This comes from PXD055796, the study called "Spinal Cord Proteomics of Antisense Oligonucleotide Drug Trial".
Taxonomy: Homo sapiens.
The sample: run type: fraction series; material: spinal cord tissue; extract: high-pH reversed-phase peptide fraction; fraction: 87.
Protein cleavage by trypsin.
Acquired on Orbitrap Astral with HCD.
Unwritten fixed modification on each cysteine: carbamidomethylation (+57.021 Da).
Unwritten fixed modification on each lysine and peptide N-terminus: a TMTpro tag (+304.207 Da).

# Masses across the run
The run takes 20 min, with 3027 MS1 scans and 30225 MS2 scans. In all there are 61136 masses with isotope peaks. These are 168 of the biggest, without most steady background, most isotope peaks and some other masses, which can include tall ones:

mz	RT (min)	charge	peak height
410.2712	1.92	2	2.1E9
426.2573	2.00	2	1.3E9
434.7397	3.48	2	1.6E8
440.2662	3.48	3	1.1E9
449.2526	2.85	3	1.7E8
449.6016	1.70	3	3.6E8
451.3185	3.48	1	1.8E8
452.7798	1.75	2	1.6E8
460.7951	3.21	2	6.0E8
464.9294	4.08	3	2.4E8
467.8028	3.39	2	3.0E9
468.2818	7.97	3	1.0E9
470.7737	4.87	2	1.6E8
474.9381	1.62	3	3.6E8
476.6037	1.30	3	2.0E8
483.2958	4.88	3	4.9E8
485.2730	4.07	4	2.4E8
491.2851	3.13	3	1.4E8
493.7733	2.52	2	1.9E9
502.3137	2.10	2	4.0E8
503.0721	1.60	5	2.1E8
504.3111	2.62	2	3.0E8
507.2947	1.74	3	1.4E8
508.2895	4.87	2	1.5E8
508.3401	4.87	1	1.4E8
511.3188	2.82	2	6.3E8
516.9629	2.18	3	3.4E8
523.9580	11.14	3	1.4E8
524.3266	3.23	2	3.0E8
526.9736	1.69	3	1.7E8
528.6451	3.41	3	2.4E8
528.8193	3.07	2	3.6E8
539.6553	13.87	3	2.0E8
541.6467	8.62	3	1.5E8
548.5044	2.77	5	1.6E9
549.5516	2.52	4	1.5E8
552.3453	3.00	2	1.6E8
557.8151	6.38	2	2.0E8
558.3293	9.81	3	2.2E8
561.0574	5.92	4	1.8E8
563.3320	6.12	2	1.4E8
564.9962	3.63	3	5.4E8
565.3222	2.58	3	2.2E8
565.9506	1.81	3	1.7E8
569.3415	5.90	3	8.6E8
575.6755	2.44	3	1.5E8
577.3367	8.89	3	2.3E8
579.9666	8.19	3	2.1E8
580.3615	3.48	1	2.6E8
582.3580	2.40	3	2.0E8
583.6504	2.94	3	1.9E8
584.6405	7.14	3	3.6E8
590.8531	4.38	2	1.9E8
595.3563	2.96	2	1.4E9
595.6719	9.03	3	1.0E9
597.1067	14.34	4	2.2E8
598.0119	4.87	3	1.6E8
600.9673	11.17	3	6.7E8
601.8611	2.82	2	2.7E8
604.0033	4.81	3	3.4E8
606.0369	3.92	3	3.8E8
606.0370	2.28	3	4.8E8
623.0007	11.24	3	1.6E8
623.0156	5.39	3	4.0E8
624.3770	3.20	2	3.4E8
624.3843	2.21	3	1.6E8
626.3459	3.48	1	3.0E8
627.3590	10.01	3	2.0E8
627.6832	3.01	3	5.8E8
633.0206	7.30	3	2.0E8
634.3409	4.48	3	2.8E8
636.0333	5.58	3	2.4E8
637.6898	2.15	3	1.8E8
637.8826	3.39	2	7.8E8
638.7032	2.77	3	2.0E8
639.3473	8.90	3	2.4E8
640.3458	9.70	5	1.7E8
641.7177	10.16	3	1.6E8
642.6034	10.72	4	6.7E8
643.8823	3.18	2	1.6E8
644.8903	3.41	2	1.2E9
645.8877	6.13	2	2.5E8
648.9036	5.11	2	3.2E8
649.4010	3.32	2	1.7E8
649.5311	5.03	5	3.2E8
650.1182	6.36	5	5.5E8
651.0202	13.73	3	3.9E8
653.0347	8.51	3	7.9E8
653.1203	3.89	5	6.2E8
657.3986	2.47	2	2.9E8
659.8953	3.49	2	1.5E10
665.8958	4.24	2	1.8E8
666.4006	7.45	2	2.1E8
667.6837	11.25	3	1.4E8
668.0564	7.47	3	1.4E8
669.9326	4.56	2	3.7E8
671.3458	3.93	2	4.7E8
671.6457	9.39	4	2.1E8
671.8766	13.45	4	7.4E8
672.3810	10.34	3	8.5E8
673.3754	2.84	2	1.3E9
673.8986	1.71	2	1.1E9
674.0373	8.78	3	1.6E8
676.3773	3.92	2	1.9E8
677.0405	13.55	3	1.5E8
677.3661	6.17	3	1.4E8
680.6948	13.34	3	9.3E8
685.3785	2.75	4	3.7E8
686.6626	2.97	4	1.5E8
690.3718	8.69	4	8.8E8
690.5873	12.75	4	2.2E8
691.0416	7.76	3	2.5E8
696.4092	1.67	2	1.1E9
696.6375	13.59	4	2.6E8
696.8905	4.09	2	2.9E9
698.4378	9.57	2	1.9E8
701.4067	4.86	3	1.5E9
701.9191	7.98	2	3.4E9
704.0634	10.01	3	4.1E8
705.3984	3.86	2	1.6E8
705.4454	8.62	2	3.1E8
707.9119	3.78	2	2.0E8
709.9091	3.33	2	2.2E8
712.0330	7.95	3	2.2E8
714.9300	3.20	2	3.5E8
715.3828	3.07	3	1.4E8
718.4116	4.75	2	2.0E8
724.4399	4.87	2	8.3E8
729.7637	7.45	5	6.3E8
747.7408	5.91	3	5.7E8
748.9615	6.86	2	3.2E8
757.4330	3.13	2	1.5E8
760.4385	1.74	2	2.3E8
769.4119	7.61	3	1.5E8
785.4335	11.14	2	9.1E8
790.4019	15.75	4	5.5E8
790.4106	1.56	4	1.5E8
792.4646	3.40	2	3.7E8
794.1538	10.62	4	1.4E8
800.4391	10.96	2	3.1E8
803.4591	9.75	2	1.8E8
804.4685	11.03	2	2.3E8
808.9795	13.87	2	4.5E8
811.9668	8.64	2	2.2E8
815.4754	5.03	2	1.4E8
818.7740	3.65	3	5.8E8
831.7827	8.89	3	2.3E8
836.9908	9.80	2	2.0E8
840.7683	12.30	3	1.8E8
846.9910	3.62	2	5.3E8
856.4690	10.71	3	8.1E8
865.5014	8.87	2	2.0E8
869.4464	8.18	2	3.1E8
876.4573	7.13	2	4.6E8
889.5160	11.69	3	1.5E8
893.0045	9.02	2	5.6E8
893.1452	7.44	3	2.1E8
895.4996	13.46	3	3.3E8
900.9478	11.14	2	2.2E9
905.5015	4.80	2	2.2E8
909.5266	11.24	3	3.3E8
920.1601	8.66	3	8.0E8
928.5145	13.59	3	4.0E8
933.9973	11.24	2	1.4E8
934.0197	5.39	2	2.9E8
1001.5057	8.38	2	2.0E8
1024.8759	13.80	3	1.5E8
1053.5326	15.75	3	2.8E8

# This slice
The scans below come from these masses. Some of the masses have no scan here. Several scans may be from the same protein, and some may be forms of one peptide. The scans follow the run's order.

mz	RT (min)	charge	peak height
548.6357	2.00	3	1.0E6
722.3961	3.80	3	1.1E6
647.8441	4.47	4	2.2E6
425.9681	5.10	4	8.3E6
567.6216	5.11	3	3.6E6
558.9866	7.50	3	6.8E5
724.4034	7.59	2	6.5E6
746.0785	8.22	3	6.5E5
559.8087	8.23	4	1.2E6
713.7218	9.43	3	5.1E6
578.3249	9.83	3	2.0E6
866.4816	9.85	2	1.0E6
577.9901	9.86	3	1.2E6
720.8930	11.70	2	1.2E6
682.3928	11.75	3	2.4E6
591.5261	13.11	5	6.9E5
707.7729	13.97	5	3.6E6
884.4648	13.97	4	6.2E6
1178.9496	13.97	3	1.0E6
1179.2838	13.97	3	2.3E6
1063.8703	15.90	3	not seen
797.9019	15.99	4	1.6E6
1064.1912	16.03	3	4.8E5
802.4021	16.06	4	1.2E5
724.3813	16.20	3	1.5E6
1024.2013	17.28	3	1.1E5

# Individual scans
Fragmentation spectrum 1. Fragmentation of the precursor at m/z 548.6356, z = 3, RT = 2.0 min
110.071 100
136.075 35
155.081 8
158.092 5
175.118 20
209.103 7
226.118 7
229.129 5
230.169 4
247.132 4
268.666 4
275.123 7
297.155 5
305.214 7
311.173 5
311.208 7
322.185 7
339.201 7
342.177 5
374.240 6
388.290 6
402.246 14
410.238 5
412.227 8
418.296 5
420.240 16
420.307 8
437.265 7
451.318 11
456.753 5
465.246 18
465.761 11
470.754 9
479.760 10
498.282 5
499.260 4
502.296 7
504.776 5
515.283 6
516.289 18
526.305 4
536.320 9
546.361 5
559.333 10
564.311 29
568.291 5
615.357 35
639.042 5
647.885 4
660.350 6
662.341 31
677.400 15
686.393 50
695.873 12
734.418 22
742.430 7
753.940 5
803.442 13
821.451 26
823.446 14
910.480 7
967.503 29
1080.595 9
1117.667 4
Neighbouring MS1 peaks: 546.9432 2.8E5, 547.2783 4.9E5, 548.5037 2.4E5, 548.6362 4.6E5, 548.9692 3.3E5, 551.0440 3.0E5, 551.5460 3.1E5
Fragment assignments: 175.12 y1, 402.25 y4, 516.29 y5, 615.36 y6, 686.39 y7, 823.45 y8, 412.23 y8^2+, 910.48 y9, 967.50 y10, 1080.60 y11, 465.25 b1, 564.31 b2, 677.40 b3, 734.42 b4, 821.45 b5, 479.76 b6^2+, 515.28 b7^2+, 158.09 y1-NH3, 229.13 y2-NH3, 499.26 y5-NH3, 803.44 b5-H2O, 470.75 b6-H2O^2+, 536.32 a2, 209.10 int HA, 342.18 int AVNG, 110.07 immonium H, 305.21 cleaved tag
First choice: CVIGSHAVNGVAR
Confidence in the match: 99%
Other possibilities: nothing close

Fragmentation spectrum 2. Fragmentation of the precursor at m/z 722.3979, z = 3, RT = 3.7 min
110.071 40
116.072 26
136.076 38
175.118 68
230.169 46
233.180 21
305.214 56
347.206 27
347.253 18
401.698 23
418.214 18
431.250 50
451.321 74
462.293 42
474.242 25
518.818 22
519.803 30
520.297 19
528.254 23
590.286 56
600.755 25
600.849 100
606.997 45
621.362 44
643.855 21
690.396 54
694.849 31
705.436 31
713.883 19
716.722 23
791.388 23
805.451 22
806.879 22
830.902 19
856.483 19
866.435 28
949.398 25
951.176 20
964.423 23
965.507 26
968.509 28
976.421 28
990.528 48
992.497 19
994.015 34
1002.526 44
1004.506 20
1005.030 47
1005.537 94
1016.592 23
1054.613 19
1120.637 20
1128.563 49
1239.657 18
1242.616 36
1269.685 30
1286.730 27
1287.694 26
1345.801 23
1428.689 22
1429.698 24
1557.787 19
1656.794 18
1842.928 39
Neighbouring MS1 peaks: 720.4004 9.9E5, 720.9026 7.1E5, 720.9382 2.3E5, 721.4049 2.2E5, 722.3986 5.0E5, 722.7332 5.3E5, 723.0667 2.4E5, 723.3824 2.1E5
Fragment assignments: 175.12 y1, 347.21 y3, 590.29 y5, 866.44 y7, 965.51 y8, 1128.56 y9, 1242.62 y10, 1428.69 y12, 462.29 b3^2+, 600.85 b5^2+, 474.24 y8-H2O^2+, 716.72 precursor-NH3^3+, 136.08 immonium Y, 305.21 cleaved tag, 1429.70 y12 isotope
First choice: KGENYVYINEATR
Confidence in the match: 99%
Other possibilities: nothing close

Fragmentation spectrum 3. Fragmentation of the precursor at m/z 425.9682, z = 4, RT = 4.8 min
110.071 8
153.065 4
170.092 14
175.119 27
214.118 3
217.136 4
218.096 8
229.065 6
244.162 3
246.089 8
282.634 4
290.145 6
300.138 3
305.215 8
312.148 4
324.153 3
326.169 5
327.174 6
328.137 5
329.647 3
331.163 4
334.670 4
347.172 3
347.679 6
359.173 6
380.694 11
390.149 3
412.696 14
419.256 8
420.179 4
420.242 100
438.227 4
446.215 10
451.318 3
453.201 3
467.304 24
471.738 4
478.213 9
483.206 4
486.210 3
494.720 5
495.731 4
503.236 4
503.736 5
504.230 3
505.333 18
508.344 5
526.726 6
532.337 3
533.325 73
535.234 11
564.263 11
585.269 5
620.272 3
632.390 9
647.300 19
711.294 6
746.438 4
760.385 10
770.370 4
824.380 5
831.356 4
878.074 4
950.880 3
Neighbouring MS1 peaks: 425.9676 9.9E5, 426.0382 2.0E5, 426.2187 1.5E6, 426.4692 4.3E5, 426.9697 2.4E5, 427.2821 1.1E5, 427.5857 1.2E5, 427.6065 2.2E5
Fragment assignments: 175.12 y1, 290.15 y2, 564.26 y4, 282.63 y4^2+, 711.29 y5, 824.38 y6, 412.70 y6^2+, 478.21 y7^2+, 535.23 y8^2+, 420.24 b1, 533.33 b2, 632.39 b3, 746.44 b4, 647.30 y5-CH4SO, 760.39 y6-CH4SO, 380.69 y6-CH4SO^2+, 446.22 y7-CH4SO^2+, 503.24 y8-CH4SO^2+, 526.73 y8-NH3^2+, 505.33 a2, 214.12 int VN, 218.10 int NM-CO, 246.09 int NM, 359.17 int NML, 390.15 int HHD, 110.07 immonium H, 305.22 cleaved tag, 503.74 y8-CH4SO^2+ isotope
First choice: DIVNMLM(ox)HHDR
Confidence in the match: 99%
Other possibilities: nothing close

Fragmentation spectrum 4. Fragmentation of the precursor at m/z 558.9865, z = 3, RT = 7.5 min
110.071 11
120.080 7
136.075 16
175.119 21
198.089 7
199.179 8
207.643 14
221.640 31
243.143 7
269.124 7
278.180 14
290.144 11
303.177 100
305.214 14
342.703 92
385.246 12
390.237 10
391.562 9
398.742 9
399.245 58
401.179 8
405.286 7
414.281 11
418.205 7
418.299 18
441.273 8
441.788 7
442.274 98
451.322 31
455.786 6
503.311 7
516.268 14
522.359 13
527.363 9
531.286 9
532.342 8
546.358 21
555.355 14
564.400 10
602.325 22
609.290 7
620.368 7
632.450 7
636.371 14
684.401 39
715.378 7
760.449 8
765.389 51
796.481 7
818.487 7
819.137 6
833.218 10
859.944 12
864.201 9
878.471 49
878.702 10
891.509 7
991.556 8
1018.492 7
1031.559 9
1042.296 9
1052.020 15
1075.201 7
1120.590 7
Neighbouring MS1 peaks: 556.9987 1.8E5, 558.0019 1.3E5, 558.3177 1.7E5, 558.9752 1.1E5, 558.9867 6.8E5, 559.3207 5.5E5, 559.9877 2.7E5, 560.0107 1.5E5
Fragment assignments: 175.12 y1, 303.18 y2, 418.21 y3, 531.29 y4, 602.33 y5, 765.39 y6, 878.47 y7, 991.56 y8, 1120.59 y9, 442.27 b1, 221.64 b1^2+, 555.36 b2, 278.18 b2^2+, 684.40 b3, 342.70 b3^2+, 399.25 b4^2+, 455.79 b5^2+, 401.18 y3-NH3, 390.24 b4-H2O^2+, 620.37 b8-H2O^2+, 414.28 a1, 527.36 a2, 110.07 immonium H, 136.08 immonium Y, 305.21 cleaved tag
First choice: HLEIIYAIN(deam)QR
Confidence in the match: 98%
Other possibilities: nothing close

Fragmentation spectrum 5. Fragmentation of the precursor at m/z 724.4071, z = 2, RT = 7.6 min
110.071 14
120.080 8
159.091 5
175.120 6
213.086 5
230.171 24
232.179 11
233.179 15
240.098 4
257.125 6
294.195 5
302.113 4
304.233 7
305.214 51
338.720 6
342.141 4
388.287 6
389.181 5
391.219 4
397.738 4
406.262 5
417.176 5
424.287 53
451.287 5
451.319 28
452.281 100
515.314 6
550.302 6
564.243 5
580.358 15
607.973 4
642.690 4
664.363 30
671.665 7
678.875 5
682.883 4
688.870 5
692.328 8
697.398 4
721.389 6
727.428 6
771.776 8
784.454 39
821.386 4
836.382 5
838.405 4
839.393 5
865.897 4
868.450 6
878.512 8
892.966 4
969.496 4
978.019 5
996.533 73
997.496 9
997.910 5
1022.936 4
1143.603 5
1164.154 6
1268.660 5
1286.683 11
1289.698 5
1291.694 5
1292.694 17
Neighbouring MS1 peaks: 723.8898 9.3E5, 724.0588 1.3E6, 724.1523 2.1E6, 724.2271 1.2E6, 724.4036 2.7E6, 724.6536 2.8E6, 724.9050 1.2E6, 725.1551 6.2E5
Fragment assignments: 451.32 y1, 580.36 y2, 727.43 y3, 784.45 y4, 996.53 y6, 452.28 b1, 664.36 b3, 721.39 b4, 868.45 b5, 997.50 b6, 424.29 a1, 969.50 a6, 213.09 int PD, 417.18 int PDGF, 120.08 immonium F, 305.21 cleaved tag
First choice: FPDGFEK
Confidence in the match: 98%
Other possibilities: nothing close

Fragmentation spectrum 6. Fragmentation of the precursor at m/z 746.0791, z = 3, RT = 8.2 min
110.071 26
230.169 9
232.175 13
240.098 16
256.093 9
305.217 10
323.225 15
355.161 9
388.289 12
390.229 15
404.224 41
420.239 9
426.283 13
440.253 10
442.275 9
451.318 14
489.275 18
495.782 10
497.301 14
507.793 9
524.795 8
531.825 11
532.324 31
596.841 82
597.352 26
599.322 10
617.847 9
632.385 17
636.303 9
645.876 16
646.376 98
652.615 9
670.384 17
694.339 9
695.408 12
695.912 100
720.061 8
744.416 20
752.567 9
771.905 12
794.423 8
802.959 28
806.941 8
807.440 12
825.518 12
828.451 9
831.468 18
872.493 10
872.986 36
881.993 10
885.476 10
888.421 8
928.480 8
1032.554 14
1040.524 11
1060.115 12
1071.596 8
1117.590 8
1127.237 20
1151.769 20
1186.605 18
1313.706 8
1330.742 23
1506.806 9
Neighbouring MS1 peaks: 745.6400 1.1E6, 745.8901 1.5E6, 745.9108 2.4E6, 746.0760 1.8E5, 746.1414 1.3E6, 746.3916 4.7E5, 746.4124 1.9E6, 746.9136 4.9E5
Fragment assignments: 442.28 b1, 670.38 b3, 807.44 b4, 404.22 b4^2+, 489.28 b6^2+, 524.80 b7^2+, 110.07 immonium H
First choice: HLDHVAALFPGDVDRLR as its M+1 isotope
Confidence in the match: 40%
Other possibilities: nothing close

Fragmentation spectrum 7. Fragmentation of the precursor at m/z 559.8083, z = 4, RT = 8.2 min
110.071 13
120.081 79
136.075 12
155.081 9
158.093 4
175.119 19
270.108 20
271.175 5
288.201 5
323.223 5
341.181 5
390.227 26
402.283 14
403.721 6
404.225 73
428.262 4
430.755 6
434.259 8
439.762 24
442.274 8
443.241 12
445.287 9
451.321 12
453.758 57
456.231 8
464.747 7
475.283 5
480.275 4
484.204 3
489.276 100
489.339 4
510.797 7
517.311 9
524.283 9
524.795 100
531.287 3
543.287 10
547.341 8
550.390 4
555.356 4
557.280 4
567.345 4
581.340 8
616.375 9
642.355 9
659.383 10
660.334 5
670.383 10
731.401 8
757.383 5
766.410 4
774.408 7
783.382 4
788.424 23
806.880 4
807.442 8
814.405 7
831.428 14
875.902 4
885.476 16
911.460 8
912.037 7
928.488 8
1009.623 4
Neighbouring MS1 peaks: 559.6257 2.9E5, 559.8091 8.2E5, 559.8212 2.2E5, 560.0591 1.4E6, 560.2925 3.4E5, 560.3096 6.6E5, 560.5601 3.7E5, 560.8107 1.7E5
Fragment assignments: 175.12 y1, 288.20 y2, 445.29 y3, 659.38 y5, 774.41 y6, 831.43 y7, 928.49 y8, 464.75 y8^2+, 442.27 b1, 555.36 b2, 670.38 b3, 807.44 b4, 404.23 b4^2+, 453.76 b5^2+, 489.28 b6^2+, 524.80 b7^2+, 581.34 b8^2+, 158.09 y1-NH3, 271.18 y2-NH3, 428.26 y3-NH3, 543.29 y4-NH3, 642.36 y5-NH3, 757.38 y6-NH3, 814.41 y7-NH3, 911.46 y8-NH3, 456.23 y8-NH3^2+, 480.28 b6-H2O^2+, 155.08 int PG, 270.11 int PGD, 484.20 int PGDVD, 110.07 immonium H, 120.08 immonium F
First choice: HLDHVAALFPGDVDR(cit)LR
Confidence in the match: 90%
Other possibilities: nothing close

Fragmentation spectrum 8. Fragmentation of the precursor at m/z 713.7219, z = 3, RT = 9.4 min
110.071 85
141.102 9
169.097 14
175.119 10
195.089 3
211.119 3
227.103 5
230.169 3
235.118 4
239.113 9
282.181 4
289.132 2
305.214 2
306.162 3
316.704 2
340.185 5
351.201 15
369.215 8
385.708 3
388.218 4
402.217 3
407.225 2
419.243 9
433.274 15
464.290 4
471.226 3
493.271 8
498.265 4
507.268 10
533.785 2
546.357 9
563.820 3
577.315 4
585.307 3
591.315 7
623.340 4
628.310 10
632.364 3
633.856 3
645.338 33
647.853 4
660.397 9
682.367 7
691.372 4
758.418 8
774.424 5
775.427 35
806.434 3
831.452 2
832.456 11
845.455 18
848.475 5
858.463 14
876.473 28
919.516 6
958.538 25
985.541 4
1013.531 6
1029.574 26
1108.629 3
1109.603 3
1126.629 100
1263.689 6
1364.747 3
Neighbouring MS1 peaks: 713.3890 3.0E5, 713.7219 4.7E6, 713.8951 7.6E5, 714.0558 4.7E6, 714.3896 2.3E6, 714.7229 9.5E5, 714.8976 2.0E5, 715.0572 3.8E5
Fragment assignments: 175.12 y1, 306.16 y2, 419.24 y3, 645.34 y5, 758.42 y6, 845.46 y7, 958.54 y8, 1029.57 y9, 1126.63 y10, 563.82 y10^2+, 1263.69 y11, 1364.75 y12, 433.27 b1, 546.36 b2, 660.40 b3, 775.43 b4, 876.47 b5, 1013.53 b6, 507.27 b6^2+, 591.32 b8^2+, 647.85 b9^2+, 691.37 b10^2+, 289.13 y2-NH3, 402.22 y3-NH3, 628.31 y5-NH3, 1108.63 y10-H2O, 1109.60 y10-NH3, 623.34 y11-H2O^2+, 858.46 b5-H2O, 498.27 b6-H2O^2+, 682.37 b10-H2O^2+, 848.48 a5, 985.54 a6, 141.10 int PA-CO, 169.10 int PA, 211.12 int TH-CO, 227.10 int PE, 235.12 int HP, 239.11 int TH, 282.18 int PAL, 340.19 int IPE, 369.22 int PALS, 471.23 int PELM, 110.07 immonium H, 305.21 cleaved tag
First choice: QLNDTHPALSIPELMR
Confidence in the match: 99%
Other possibilities: nothing close

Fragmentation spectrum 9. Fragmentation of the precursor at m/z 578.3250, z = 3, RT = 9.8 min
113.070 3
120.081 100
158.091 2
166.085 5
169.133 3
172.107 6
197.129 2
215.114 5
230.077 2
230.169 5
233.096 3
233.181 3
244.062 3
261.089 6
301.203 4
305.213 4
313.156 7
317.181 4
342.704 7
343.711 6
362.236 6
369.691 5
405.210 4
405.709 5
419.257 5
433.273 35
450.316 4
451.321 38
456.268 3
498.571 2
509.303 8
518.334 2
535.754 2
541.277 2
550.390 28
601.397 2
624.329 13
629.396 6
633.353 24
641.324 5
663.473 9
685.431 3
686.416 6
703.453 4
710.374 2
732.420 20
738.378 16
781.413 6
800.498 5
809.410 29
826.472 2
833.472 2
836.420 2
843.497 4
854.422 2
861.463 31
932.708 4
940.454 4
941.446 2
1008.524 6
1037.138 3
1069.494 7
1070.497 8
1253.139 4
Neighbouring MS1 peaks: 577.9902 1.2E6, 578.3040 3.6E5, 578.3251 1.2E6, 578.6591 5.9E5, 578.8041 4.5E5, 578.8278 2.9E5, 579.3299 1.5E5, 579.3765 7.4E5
Fragment assignments: 451.32 y1, 550.39 y2, 663.47 y3, 362.24 b1, 509.30 b2, 624.33 b3, 738.38 b4, 809.41 b5, 940.45 b6, 1069.49 b7, 781.41 a5, 230.08 int DN, 233.10 int ME-CO, 261.09 int ME, 120.08 immonium F, 305.21 cleaved tag, 1070.50 b7 isotope
First choice: GFDNAMELVK as its M+1 isotope
Confidence in the match: 99%
Other possibilities: nothing close

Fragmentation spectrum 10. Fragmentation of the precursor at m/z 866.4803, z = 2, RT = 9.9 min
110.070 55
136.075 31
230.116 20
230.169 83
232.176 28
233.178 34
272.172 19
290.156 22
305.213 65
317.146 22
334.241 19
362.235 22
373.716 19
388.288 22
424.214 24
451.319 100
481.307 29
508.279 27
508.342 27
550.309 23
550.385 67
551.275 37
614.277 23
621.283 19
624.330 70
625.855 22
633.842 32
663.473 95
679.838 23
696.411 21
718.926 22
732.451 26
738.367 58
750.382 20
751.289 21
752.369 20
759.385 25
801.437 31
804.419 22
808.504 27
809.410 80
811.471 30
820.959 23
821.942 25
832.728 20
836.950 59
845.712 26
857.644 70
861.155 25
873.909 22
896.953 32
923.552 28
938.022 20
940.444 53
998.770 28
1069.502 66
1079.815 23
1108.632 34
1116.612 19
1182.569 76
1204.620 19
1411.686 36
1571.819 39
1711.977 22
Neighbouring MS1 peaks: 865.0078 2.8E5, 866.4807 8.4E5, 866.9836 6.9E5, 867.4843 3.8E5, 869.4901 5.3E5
Fragment assignments: 451.32 y1, 550.39 y2, 663.47 y3, 923.55 y5, 1108.63 y7, 362.24 b1, 624.33 b3, 738.37 b4, 809.41 b5, 940.44 b6, 1069.50 b7, 1182.57 b8, 334.24 a1, 481.31 a2, 305.21 cleaved tag
First choice: GFDNAMELVK
Confidence in the match: 99%
Other possibilities: nothing close

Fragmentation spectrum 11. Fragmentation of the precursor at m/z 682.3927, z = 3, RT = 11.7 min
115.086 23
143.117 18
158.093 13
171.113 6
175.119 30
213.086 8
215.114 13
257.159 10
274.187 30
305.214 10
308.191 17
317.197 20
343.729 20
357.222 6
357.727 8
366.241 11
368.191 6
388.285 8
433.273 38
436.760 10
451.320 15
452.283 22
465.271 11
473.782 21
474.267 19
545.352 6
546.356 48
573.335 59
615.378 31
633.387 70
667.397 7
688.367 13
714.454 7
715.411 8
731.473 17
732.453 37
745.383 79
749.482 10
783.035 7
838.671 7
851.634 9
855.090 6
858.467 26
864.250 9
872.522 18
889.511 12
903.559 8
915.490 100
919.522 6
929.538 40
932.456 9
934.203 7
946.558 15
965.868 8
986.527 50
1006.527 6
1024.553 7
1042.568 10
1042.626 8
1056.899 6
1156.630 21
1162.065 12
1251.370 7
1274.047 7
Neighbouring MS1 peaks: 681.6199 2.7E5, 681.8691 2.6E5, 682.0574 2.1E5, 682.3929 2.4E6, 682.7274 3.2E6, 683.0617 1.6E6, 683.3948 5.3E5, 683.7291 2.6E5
Fragment assignments: 175.12 y1, 274.19 y2, 474.27 y4, 573.34 y5, 688.37 y6, 745.38 y7, 858.47 y8, 915.49 y9, 986.53 y10, 1156.63 y12, 433.27 b1, 546.36 b2, 633.39 b3, 732.45 b4, 946.56 b6, 473.78 b6^2+, 158.09 y1-NH3, 257.16 y2-NH3, 615.38 b3-H2O, 872.52 b5-NH3, 436.76 b5-NH3^2+, 929.54 b6-NH3, 465.27 b6-NH3^2+, 1042.63 b7-NH3, 143.12 int GL-CO, 171.11 int GL, 215.11 int R(cit)G, 305.21 cleaved tag
First choice: QISVR(cit)GLAGLGDVAEVR
Confidence in the match: 90%
Other possibilities: nothing close

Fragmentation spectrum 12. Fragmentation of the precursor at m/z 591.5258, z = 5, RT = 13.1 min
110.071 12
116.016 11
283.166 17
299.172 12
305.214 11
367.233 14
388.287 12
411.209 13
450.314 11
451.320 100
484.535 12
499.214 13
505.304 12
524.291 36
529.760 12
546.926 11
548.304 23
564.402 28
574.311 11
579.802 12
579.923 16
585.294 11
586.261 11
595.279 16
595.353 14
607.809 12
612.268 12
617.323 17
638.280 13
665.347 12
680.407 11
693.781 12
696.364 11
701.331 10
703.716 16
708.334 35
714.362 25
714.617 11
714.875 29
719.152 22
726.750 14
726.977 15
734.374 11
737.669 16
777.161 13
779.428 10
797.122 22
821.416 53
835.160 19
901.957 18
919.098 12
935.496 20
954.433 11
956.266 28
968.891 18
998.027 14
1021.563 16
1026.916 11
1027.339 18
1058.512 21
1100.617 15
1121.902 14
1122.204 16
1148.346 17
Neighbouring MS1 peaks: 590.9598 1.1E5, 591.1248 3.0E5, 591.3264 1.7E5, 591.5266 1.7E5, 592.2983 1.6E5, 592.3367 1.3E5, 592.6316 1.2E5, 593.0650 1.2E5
Fragment assignments: 451.32 y1, 564.40 y2, 548.30 b2, 708.33 b3, 821.42 b4, 1100.62 b7-H2O, 299.17 int LAN, 499.21 int PANTD, 305.21 cleaved tag
First choice: ENCLILAVTPANTDLANSDALK as its M+2 isotope
Confidence in the match: 60%
Other possibilities: nothing close

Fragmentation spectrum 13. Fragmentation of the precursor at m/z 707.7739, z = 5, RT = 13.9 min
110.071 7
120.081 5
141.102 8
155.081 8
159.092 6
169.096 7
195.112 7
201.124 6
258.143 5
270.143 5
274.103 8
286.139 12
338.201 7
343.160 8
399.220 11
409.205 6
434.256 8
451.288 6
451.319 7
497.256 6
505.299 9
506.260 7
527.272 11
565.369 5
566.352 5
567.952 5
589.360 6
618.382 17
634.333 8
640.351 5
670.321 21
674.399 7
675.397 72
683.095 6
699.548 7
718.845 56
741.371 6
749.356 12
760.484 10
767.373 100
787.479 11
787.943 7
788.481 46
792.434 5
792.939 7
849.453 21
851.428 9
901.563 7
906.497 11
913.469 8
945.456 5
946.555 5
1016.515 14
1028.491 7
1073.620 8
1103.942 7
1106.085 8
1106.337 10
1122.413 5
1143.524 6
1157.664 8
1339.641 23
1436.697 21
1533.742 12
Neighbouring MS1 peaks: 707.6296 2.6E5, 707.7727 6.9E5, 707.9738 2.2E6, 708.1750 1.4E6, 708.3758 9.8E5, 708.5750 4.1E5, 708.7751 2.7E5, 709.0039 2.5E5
Fragment assignments: 527.27 y4, 640.35 y5, 913.47 y7, 1028.49 y8, 1143.52 y9, 1339.64 y11, 670.32 y11^2+, 1436.70 y12, 718.85 y12^2+, 1533.74 y13, 767.37 y13^2+, 851.43 y15^2+, 567.95 y15^3+, 945.46 y17^2+, 434.26 b1, 505.30 b2, 618.38 b3, 675.40 b4, 788.48 b5, 901.56 b6, 1073.62 b8, 760.48 a5, 141.10 int PA-CO, 169.10 int PA, 195.11 int PP, 201.12 int IS, 270.14 int TPA, 286.14 int IGD, 506.26 int PPPVD, 110.07 immonium H, 159.09 immonium W
First choice: EALGIIGDISTATVSTPAPPPVDDSWIQHSR
Confidence in the match: 99%
Other possibilities: nothing close

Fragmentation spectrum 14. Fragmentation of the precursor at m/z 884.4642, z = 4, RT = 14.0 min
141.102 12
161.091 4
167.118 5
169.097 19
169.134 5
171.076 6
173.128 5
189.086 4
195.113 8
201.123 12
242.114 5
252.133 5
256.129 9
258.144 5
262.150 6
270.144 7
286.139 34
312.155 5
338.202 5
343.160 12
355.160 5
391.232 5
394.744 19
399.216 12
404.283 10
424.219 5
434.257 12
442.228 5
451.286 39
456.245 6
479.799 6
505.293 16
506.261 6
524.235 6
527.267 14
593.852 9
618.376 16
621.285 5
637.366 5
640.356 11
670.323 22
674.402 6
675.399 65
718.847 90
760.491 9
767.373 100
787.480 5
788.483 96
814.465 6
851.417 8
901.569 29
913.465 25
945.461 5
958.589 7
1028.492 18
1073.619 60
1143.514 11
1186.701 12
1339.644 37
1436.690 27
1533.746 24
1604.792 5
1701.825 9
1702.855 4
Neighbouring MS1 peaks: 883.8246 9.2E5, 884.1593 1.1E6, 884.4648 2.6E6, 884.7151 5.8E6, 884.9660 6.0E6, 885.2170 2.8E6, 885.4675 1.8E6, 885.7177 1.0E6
The same neutral mass as scan 13, at another charge and at about the same time. Recurring here: that scan's y11, y11^2+, y12, y12^2+, y13, y13^2+, y15^2+ and y17^2+.
Fragment assignments: 262.15 y2, 527.27 y4, 640.36 y5, 913.47 y7, 1028.49 y8, 1143.51 y9, 1339.64 y11, 670.32 y11^2+, 1436.69 y12, 718.85 y12^2+, 1533.75 y13, 767.37 y13^2+, 1604.79 y14, 1701.83 y15, 851.42 y15^2+, 945.46 y17^2+, 434.26 b1, 505.29 b2, 618.38 b3, 675.40 b4, 788.48 b5, 901.57 b6, 958.59 b7, 1073.62 b8, 1186.70 b9, 760.49 a5, 141.10 int PA-CO, 161.09 int ST-CO, 167.12 int PP-CO, 169.10 int PA, 171.08 int ST-H2O, 173.13 int IS-CO, 189.09 int ST, 195.11 int PP, 201.12 int IS, 252.13 int TPA-H2O, 270.14 int TPA, 286.14 int IGD, 312.16 int PVD, 391.23 int PPPV, 506.26 int PPPVD, 524.24 int PPVDD, 621.29 int PPPVDD
First choice: EALGIIGDISTATVSTPAPPPVDDSWIQHSR
Confidence in the match: 99%
Other possibilities: nothing close

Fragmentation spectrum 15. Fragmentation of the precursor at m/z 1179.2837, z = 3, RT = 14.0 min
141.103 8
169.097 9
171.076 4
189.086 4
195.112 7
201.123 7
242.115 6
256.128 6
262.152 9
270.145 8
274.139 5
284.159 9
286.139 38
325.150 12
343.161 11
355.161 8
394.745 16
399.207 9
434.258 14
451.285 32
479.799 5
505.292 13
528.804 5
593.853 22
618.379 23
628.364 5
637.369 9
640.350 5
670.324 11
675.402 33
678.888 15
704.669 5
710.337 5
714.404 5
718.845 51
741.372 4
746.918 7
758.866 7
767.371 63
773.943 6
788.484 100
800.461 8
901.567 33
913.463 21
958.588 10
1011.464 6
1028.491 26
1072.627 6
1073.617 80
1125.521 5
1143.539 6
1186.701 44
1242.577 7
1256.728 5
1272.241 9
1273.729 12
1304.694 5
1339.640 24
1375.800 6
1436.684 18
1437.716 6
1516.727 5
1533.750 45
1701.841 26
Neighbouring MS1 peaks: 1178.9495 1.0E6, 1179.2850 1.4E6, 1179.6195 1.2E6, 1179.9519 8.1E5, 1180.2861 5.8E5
Fragment assignments: 262.15 y2, 399.21 y3, 640.35 y5, 913.46 y7, 1028.49 y8, 1143.54 y9, 1242.58 y10, 1339.64 y11, 670.32 y11^2+, 1436.68 y12, 718.85 y12^2+, 1533.75 y13, 767.37 y13^2+, 1701.84 y15, 434.26 b1, 505.29 b2, 618.38 b3, 675.40 b4, 788.48 b5, 901.57 b6, 958.59 b7, 1073.62 b8, 1186.70 b9, 1273.73 b10, 1011.46 y8-NH3, 1125.52 y9-H2O, 710.34 y12-NH3^2+, 1516.73 y13-NH3, 758.87 y13-NH3^2+, 141.10 int PA-CO, 169.10 int PA, 171.08 int ST-H2O, 189.09 int ST, 195.11 int PP, 201.12 int IS, 256.13 int TAT-H2O, 270.15 int TPA, 274.14 int TAT, 286.14 int IGD
First choice: EALGIIGDISTATVSTPAPPPVDDSWIQHSR as its M+1 isotope
Confidence in the match: 99%
Other possibilities: nothing close

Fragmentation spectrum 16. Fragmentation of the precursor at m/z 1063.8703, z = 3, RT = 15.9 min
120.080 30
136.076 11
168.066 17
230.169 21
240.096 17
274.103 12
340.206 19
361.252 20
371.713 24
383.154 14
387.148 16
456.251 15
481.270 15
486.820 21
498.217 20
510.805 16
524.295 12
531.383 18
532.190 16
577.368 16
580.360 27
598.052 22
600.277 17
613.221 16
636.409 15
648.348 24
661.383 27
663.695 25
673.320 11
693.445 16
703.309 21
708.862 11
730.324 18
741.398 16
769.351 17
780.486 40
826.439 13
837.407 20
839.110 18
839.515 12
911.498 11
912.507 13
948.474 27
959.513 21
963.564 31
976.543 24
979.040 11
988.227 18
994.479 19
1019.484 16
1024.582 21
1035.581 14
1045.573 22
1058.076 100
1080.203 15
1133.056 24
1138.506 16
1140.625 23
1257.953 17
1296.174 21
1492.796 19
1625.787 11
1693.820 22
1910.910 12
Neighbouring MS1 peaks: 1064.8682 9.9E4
Fragment assignments: 580.36 y2, 693.45 y3, 780.49 y4, 741.40 b3, 911.50 b5, 1024.58 b6, 120.08 immonium F, 136.08 immonium Y, 912.51 b5 isotope
First choice: LCYVALDFEQEMAMAASSSSLEK as its M+1 isotope
Confidence in the match: 65%
Other possibilities: nothing close

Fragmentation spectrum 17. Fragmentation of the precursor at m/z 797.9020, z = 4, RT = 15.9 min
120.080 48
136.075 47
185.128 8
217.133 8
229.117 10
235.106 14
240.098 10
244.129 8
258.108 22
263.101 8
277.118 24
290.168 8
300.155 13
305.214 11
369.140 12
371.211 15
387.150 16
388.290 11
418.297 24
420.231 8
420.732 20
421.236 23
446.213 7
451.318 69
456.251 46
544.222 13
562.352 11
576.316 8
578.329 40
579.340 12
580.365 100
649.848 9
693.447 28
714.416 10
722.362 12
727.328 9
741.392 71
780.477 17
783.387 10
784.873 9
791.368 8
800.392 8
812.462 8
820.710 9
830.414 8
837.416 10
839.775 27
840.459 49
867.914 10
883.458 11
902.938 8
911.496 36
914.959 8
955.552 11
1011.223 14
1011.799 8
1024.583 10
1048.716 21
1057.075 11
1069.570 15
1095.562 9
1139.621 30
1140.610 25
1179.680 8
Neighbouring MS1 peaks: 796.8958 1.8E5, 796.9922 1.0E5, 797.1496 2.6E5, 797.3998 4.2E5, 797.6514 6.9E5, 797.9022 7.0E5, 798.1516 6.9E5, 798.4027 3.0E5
Fragment assignments: 451.32 y1, 580.37 y2, 693.45 y3, 780.48 y4, 418.30 b1, 578.33 b2, 741.39 b3, 840.46 b4, 911.50 b5, 1024.58 b6, 562.35 y2-H2O, 812.46 a4, 185.13 int AL, 229.12 int LD, 235.11 int DF-CO, 240.10 int EQ-H2O, 258.11 int EQ, 263.10 int DF, 277.12 int FE, 300.16 int ALD, 369.14 int EQE-H2O, 387.15 int EQE, 120.08 immonium F, 136.08 immonium Y, 305.21 cleaved tag
First choice: LCYVALDFEQEMAMAASSSSLEK
Confidence in the match: 99%
Other possibilities: nothing close

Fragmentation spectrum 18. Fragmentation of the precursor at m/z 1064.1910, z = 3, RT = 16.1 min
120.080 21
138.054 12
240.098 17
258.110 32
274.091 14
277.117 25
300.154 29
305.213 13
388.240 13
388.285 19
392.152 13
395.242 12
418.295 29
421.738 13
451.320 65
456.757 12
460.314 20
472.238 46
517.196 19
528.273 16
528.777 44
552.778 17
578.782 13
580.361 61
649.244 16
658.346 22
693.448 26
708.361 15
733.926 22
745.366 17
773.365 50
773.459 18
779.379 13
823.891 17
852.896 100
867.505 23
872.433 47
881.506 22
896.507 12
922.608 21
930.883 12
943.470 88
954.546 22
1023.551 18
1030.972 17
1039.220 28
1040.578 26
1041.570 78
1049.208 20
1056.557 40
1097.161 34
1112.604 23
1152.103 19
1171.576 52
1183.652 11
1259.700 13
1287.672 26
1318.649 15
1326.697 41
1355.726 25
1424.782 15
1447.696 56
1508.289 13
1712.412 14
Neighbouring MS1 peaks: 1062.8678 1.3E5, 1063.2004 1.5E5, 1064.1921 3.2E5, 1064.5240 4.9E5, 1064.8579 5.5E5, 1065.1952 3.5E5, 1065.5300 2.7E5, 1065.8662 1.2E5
Fragment assignments: 451.32 y1, 580.36 y2, 693.45 y3, 867.51 y5, 954.55 y6, 1041.57 y7, 1112.60 y8, 1183.65 y9, 418.30 b1, 1023.55 y7-H2O, 300.15 int ALD, 120.08 immonium F, 305.21 cleaved tag
First choice: LCYVALDFEQ(deam)EMAMAASSSSLEK as its M+1 isotope
Confidence in the match: 85%
Other possibilities: LCYVALDFEQEMAMAASSSSLEK as its M+2 isotope, probability 5%

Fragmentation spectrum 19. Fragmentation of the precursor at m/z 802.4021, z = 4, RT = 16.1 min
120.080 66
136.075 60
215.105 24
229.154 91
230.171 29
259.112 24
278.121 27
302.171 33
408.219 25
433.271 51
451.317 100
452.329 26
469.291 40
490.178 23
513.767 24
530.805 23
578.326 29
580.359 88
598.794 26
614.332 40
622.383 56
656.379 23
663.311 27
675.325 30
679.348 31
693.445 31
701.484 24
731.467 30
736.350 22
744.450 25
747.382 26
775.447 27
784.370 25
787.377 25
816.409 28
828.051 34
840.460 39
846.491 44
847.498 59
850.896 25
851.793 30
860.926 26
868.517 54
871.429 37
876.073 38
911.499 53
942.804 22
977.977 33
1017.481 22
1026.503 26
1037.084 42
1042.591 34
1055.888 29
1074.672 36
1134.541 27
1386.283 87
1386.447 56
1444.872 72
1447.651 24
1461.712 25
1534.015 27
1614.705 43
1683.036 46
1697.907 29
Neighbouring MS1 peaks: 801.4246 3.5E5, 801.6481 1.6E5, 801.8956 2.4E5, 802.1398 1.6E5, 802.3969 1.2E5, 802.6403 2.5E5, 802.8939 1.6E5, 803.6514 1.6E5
Fragment assignments: 451.32 y1, 580.36 y2, 693.45 y3, 578.33 b2, 840.46 b4, 911.50 b5, 120.08 immonium F, 136.08 immonium Y
First choice: LCYVALDFEQEMAM(ox)AASSSSLEK as its M+2 isotope
Confidence in the match: 45%
Other possibilities: LCYVALDFEQEM(ox)AMAASSSSLEK as its M+2 isotope, probability 35%

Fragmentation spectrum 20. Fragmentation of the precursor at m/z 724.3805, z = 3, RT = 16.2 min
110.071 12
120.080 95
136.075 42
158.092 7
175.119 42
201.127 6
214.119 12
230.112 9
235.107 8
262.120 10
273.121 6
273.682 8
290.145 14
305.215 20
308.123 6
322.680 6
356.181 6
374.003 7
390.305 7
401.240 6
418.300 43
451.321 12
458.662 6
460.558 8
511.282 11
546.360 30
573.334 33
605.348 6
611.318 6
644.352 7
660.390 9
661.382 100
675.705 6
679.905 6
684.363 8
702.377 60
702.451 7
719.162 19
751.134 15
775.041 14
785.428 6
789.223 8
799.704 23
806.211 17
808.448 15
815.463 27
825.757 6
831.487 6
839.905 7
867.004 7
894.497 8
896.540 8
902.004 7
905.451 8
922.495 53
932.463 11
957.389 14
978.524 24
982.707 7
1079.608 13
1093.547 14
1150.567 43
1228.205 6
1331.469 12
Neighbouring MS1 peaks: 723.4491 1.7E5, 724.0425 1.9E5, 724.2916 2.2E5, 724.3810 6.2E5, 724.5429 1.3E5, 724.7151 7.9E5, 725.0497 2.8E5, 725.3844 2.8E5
Fragment assignments: 175.12 y1, 290.15 y2, 573.33 y5, 702.38 y6, 815.46 y7, 978.52 y8, 1093.55 y9, 1150.57 y10, 418.30 b1, 546.36 b2, 661.38 b3, 808.45 b4, 922.50 b5, 158.09 y1-NH3, 273.12 y2-NH3, 684.36 y6-H2O, 644.35 b3-NH3, 390.31 a1, 894.50 a5, 214.12 int NV, 262.12 int FN, 120.08 immonium F, 136.08 immonium Y, 305.22 cleaved tag
First choice: LQDFNVGDYIEAVLDR
Confidence in the match: 99%
Other possibilities: nothing close

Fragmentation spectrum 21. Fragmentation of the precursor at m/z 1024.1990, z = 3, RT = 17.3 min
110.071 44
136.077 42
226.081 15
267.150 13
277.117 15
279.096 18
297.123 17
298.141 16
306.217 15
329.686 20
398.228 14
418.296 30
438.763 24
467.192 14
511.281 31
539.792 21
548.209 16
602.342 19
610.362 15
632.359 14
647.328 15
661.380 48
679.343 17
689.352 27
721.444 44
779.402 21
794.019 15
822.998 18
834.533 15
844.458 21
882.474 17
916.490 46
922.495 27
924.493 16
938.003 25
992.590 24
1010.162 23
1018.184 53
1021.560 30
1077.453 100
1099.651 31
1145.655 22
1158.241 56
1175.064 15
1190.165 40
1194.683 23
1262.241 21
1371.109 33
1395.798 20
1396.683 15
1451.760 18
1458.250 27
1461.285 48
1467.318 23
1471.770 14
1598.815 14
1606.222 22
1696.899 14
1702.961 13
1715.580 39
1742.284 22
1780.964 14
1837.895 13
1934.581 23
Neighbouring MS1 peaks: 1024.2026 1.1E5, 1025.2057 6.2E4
Fragment assignments: 689.35 y6, 1471.77 y13, 418.30 b1, 661.38 b3, 922.50 b5, 1021.56 b6, 1598.82 b11, 1696.90 y15-NH3, 1451.76 b10-H2O, 1018.18 precursor-NH3^3+, 136.08 immonium Y
First choice: LQDFNVGDYIEAVLDRN(deam)LAENISR as its M+1 isotope
Confidence in the match: 50%
Other possibilities: LQDFNVGDYIEAVLDRNLAENISR as its M+2 isotope, probability 15%

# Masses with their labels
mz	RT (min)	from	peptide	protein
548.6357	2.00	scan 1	CVIGSHAVNGVAR	PYGB
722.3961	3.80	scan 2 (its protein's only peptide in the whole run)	KGENYVYINEATR	EPPK1 (rests on one peptide)
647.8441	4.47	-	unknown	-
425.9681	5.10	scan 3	DIVNMLM(ox)HHDR	PYGB (or a close relative)
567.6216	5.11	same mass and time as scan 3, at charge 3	DIVNMLM(ox)HHDR	PYGB (or a close relative)
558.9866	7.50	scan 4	HLEIIYAIN(deam)QR	PYGB
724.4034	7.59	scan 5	FPDGFEK	ABCF3
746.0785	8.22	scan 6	HLDHVAALFPGDVDRLR as its M+1 isotope (only a guess)	PYGB, if the peptide is right
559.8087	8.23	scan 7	HLDHVAALFPGDVDR(cit)LR	PYGB
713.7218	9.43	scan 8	QLNDTHPALSIPELMR	PYGB
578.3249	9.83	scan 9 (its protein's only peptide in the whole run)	GFDNAMELVK as its M+1 isotope	FGD4 (rests on one peptide)
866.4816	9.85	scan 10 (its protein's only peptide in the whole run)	GFDNAMELVK	FGD4 (rests on one peptide)
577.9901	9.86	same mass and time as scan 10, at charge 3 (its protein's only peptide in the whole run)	GFDNAMELVK	FGD4 (rests on one peptide)
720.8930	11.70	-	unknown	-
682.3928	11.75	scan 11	QISVR(cit)GLAGLGDVAEVR	PYGB
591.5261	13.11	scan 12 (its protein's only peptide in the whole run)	ENCLILAVTPANTDLANSDALK as its M+2 isotope (uncertain)	DNM3, if the peptide is right (rests on one peptide)
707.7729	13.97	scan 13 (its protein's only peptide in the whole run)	EALGIIGDISTATVSTPAPPPVDDSWIQHSR	DNM3 (rests on one peptide)
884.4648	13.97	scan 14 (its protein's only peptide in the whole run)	EALGIIGDISTATVSTPAPPPVDDSWIQHSR	DNM3 (rests on one peptide)
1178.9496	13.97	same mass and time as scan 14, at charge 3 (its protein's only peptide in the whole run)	EALGIIGDISTATVSTPAPPPVDDSWIQHSR	DNM3 (rests on one peptide)
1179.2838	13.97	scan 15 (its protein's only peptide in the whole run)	EALGIIGDISTATVSTPAPPPVDDSWIQHSR as its M+1 isotope	DNM3 (rests on one peptide)
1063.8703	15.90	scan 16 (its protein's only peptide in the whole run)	LCYVALDFEQEMAMAASSSSLEK as its M+1 isotope (uncertain)	POTEI, if the peptide is right (rests on one peptide)
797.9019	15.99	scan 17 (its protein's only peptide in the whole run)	LCYVALDFEQEMAMAASSSSLEK	POTEI (rests on one peptide)
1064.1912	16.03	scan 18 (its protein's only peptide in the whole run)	LCYVALDFEQ(deam)EMAMAASSSSLEK as its M+1 isotope	POTEI (rests on one peptide)
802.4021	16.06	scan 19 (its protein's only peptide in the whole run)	LCYVALDFEQEMAM(ox)AASSSSLEK as its M+2 isotope (only a guess)	POTEI, if the peptide is right (rests on one peptide)
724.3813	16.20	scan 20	LQDFNVGDYIEAVLDR	PYGB
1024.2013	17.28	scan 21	LQDFNVGDYIEAVLDRN(deam)LAENISR as its M+1 isotope (uncertain)	PYGB, if the peptide is right

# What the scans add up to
- Scans 1, 3, 4, 7, 8, 11 and 20: 7 peptides of Glycogen phosphorylase, brain form (PYGB, P11216). These scans cover residues 13-29, 255-270, 337-352, 400-427, 446-458 and 761-771 of its 843 residues. 1 of the peptides could also come from a close relative. Scans 6 and 21 may belong here too.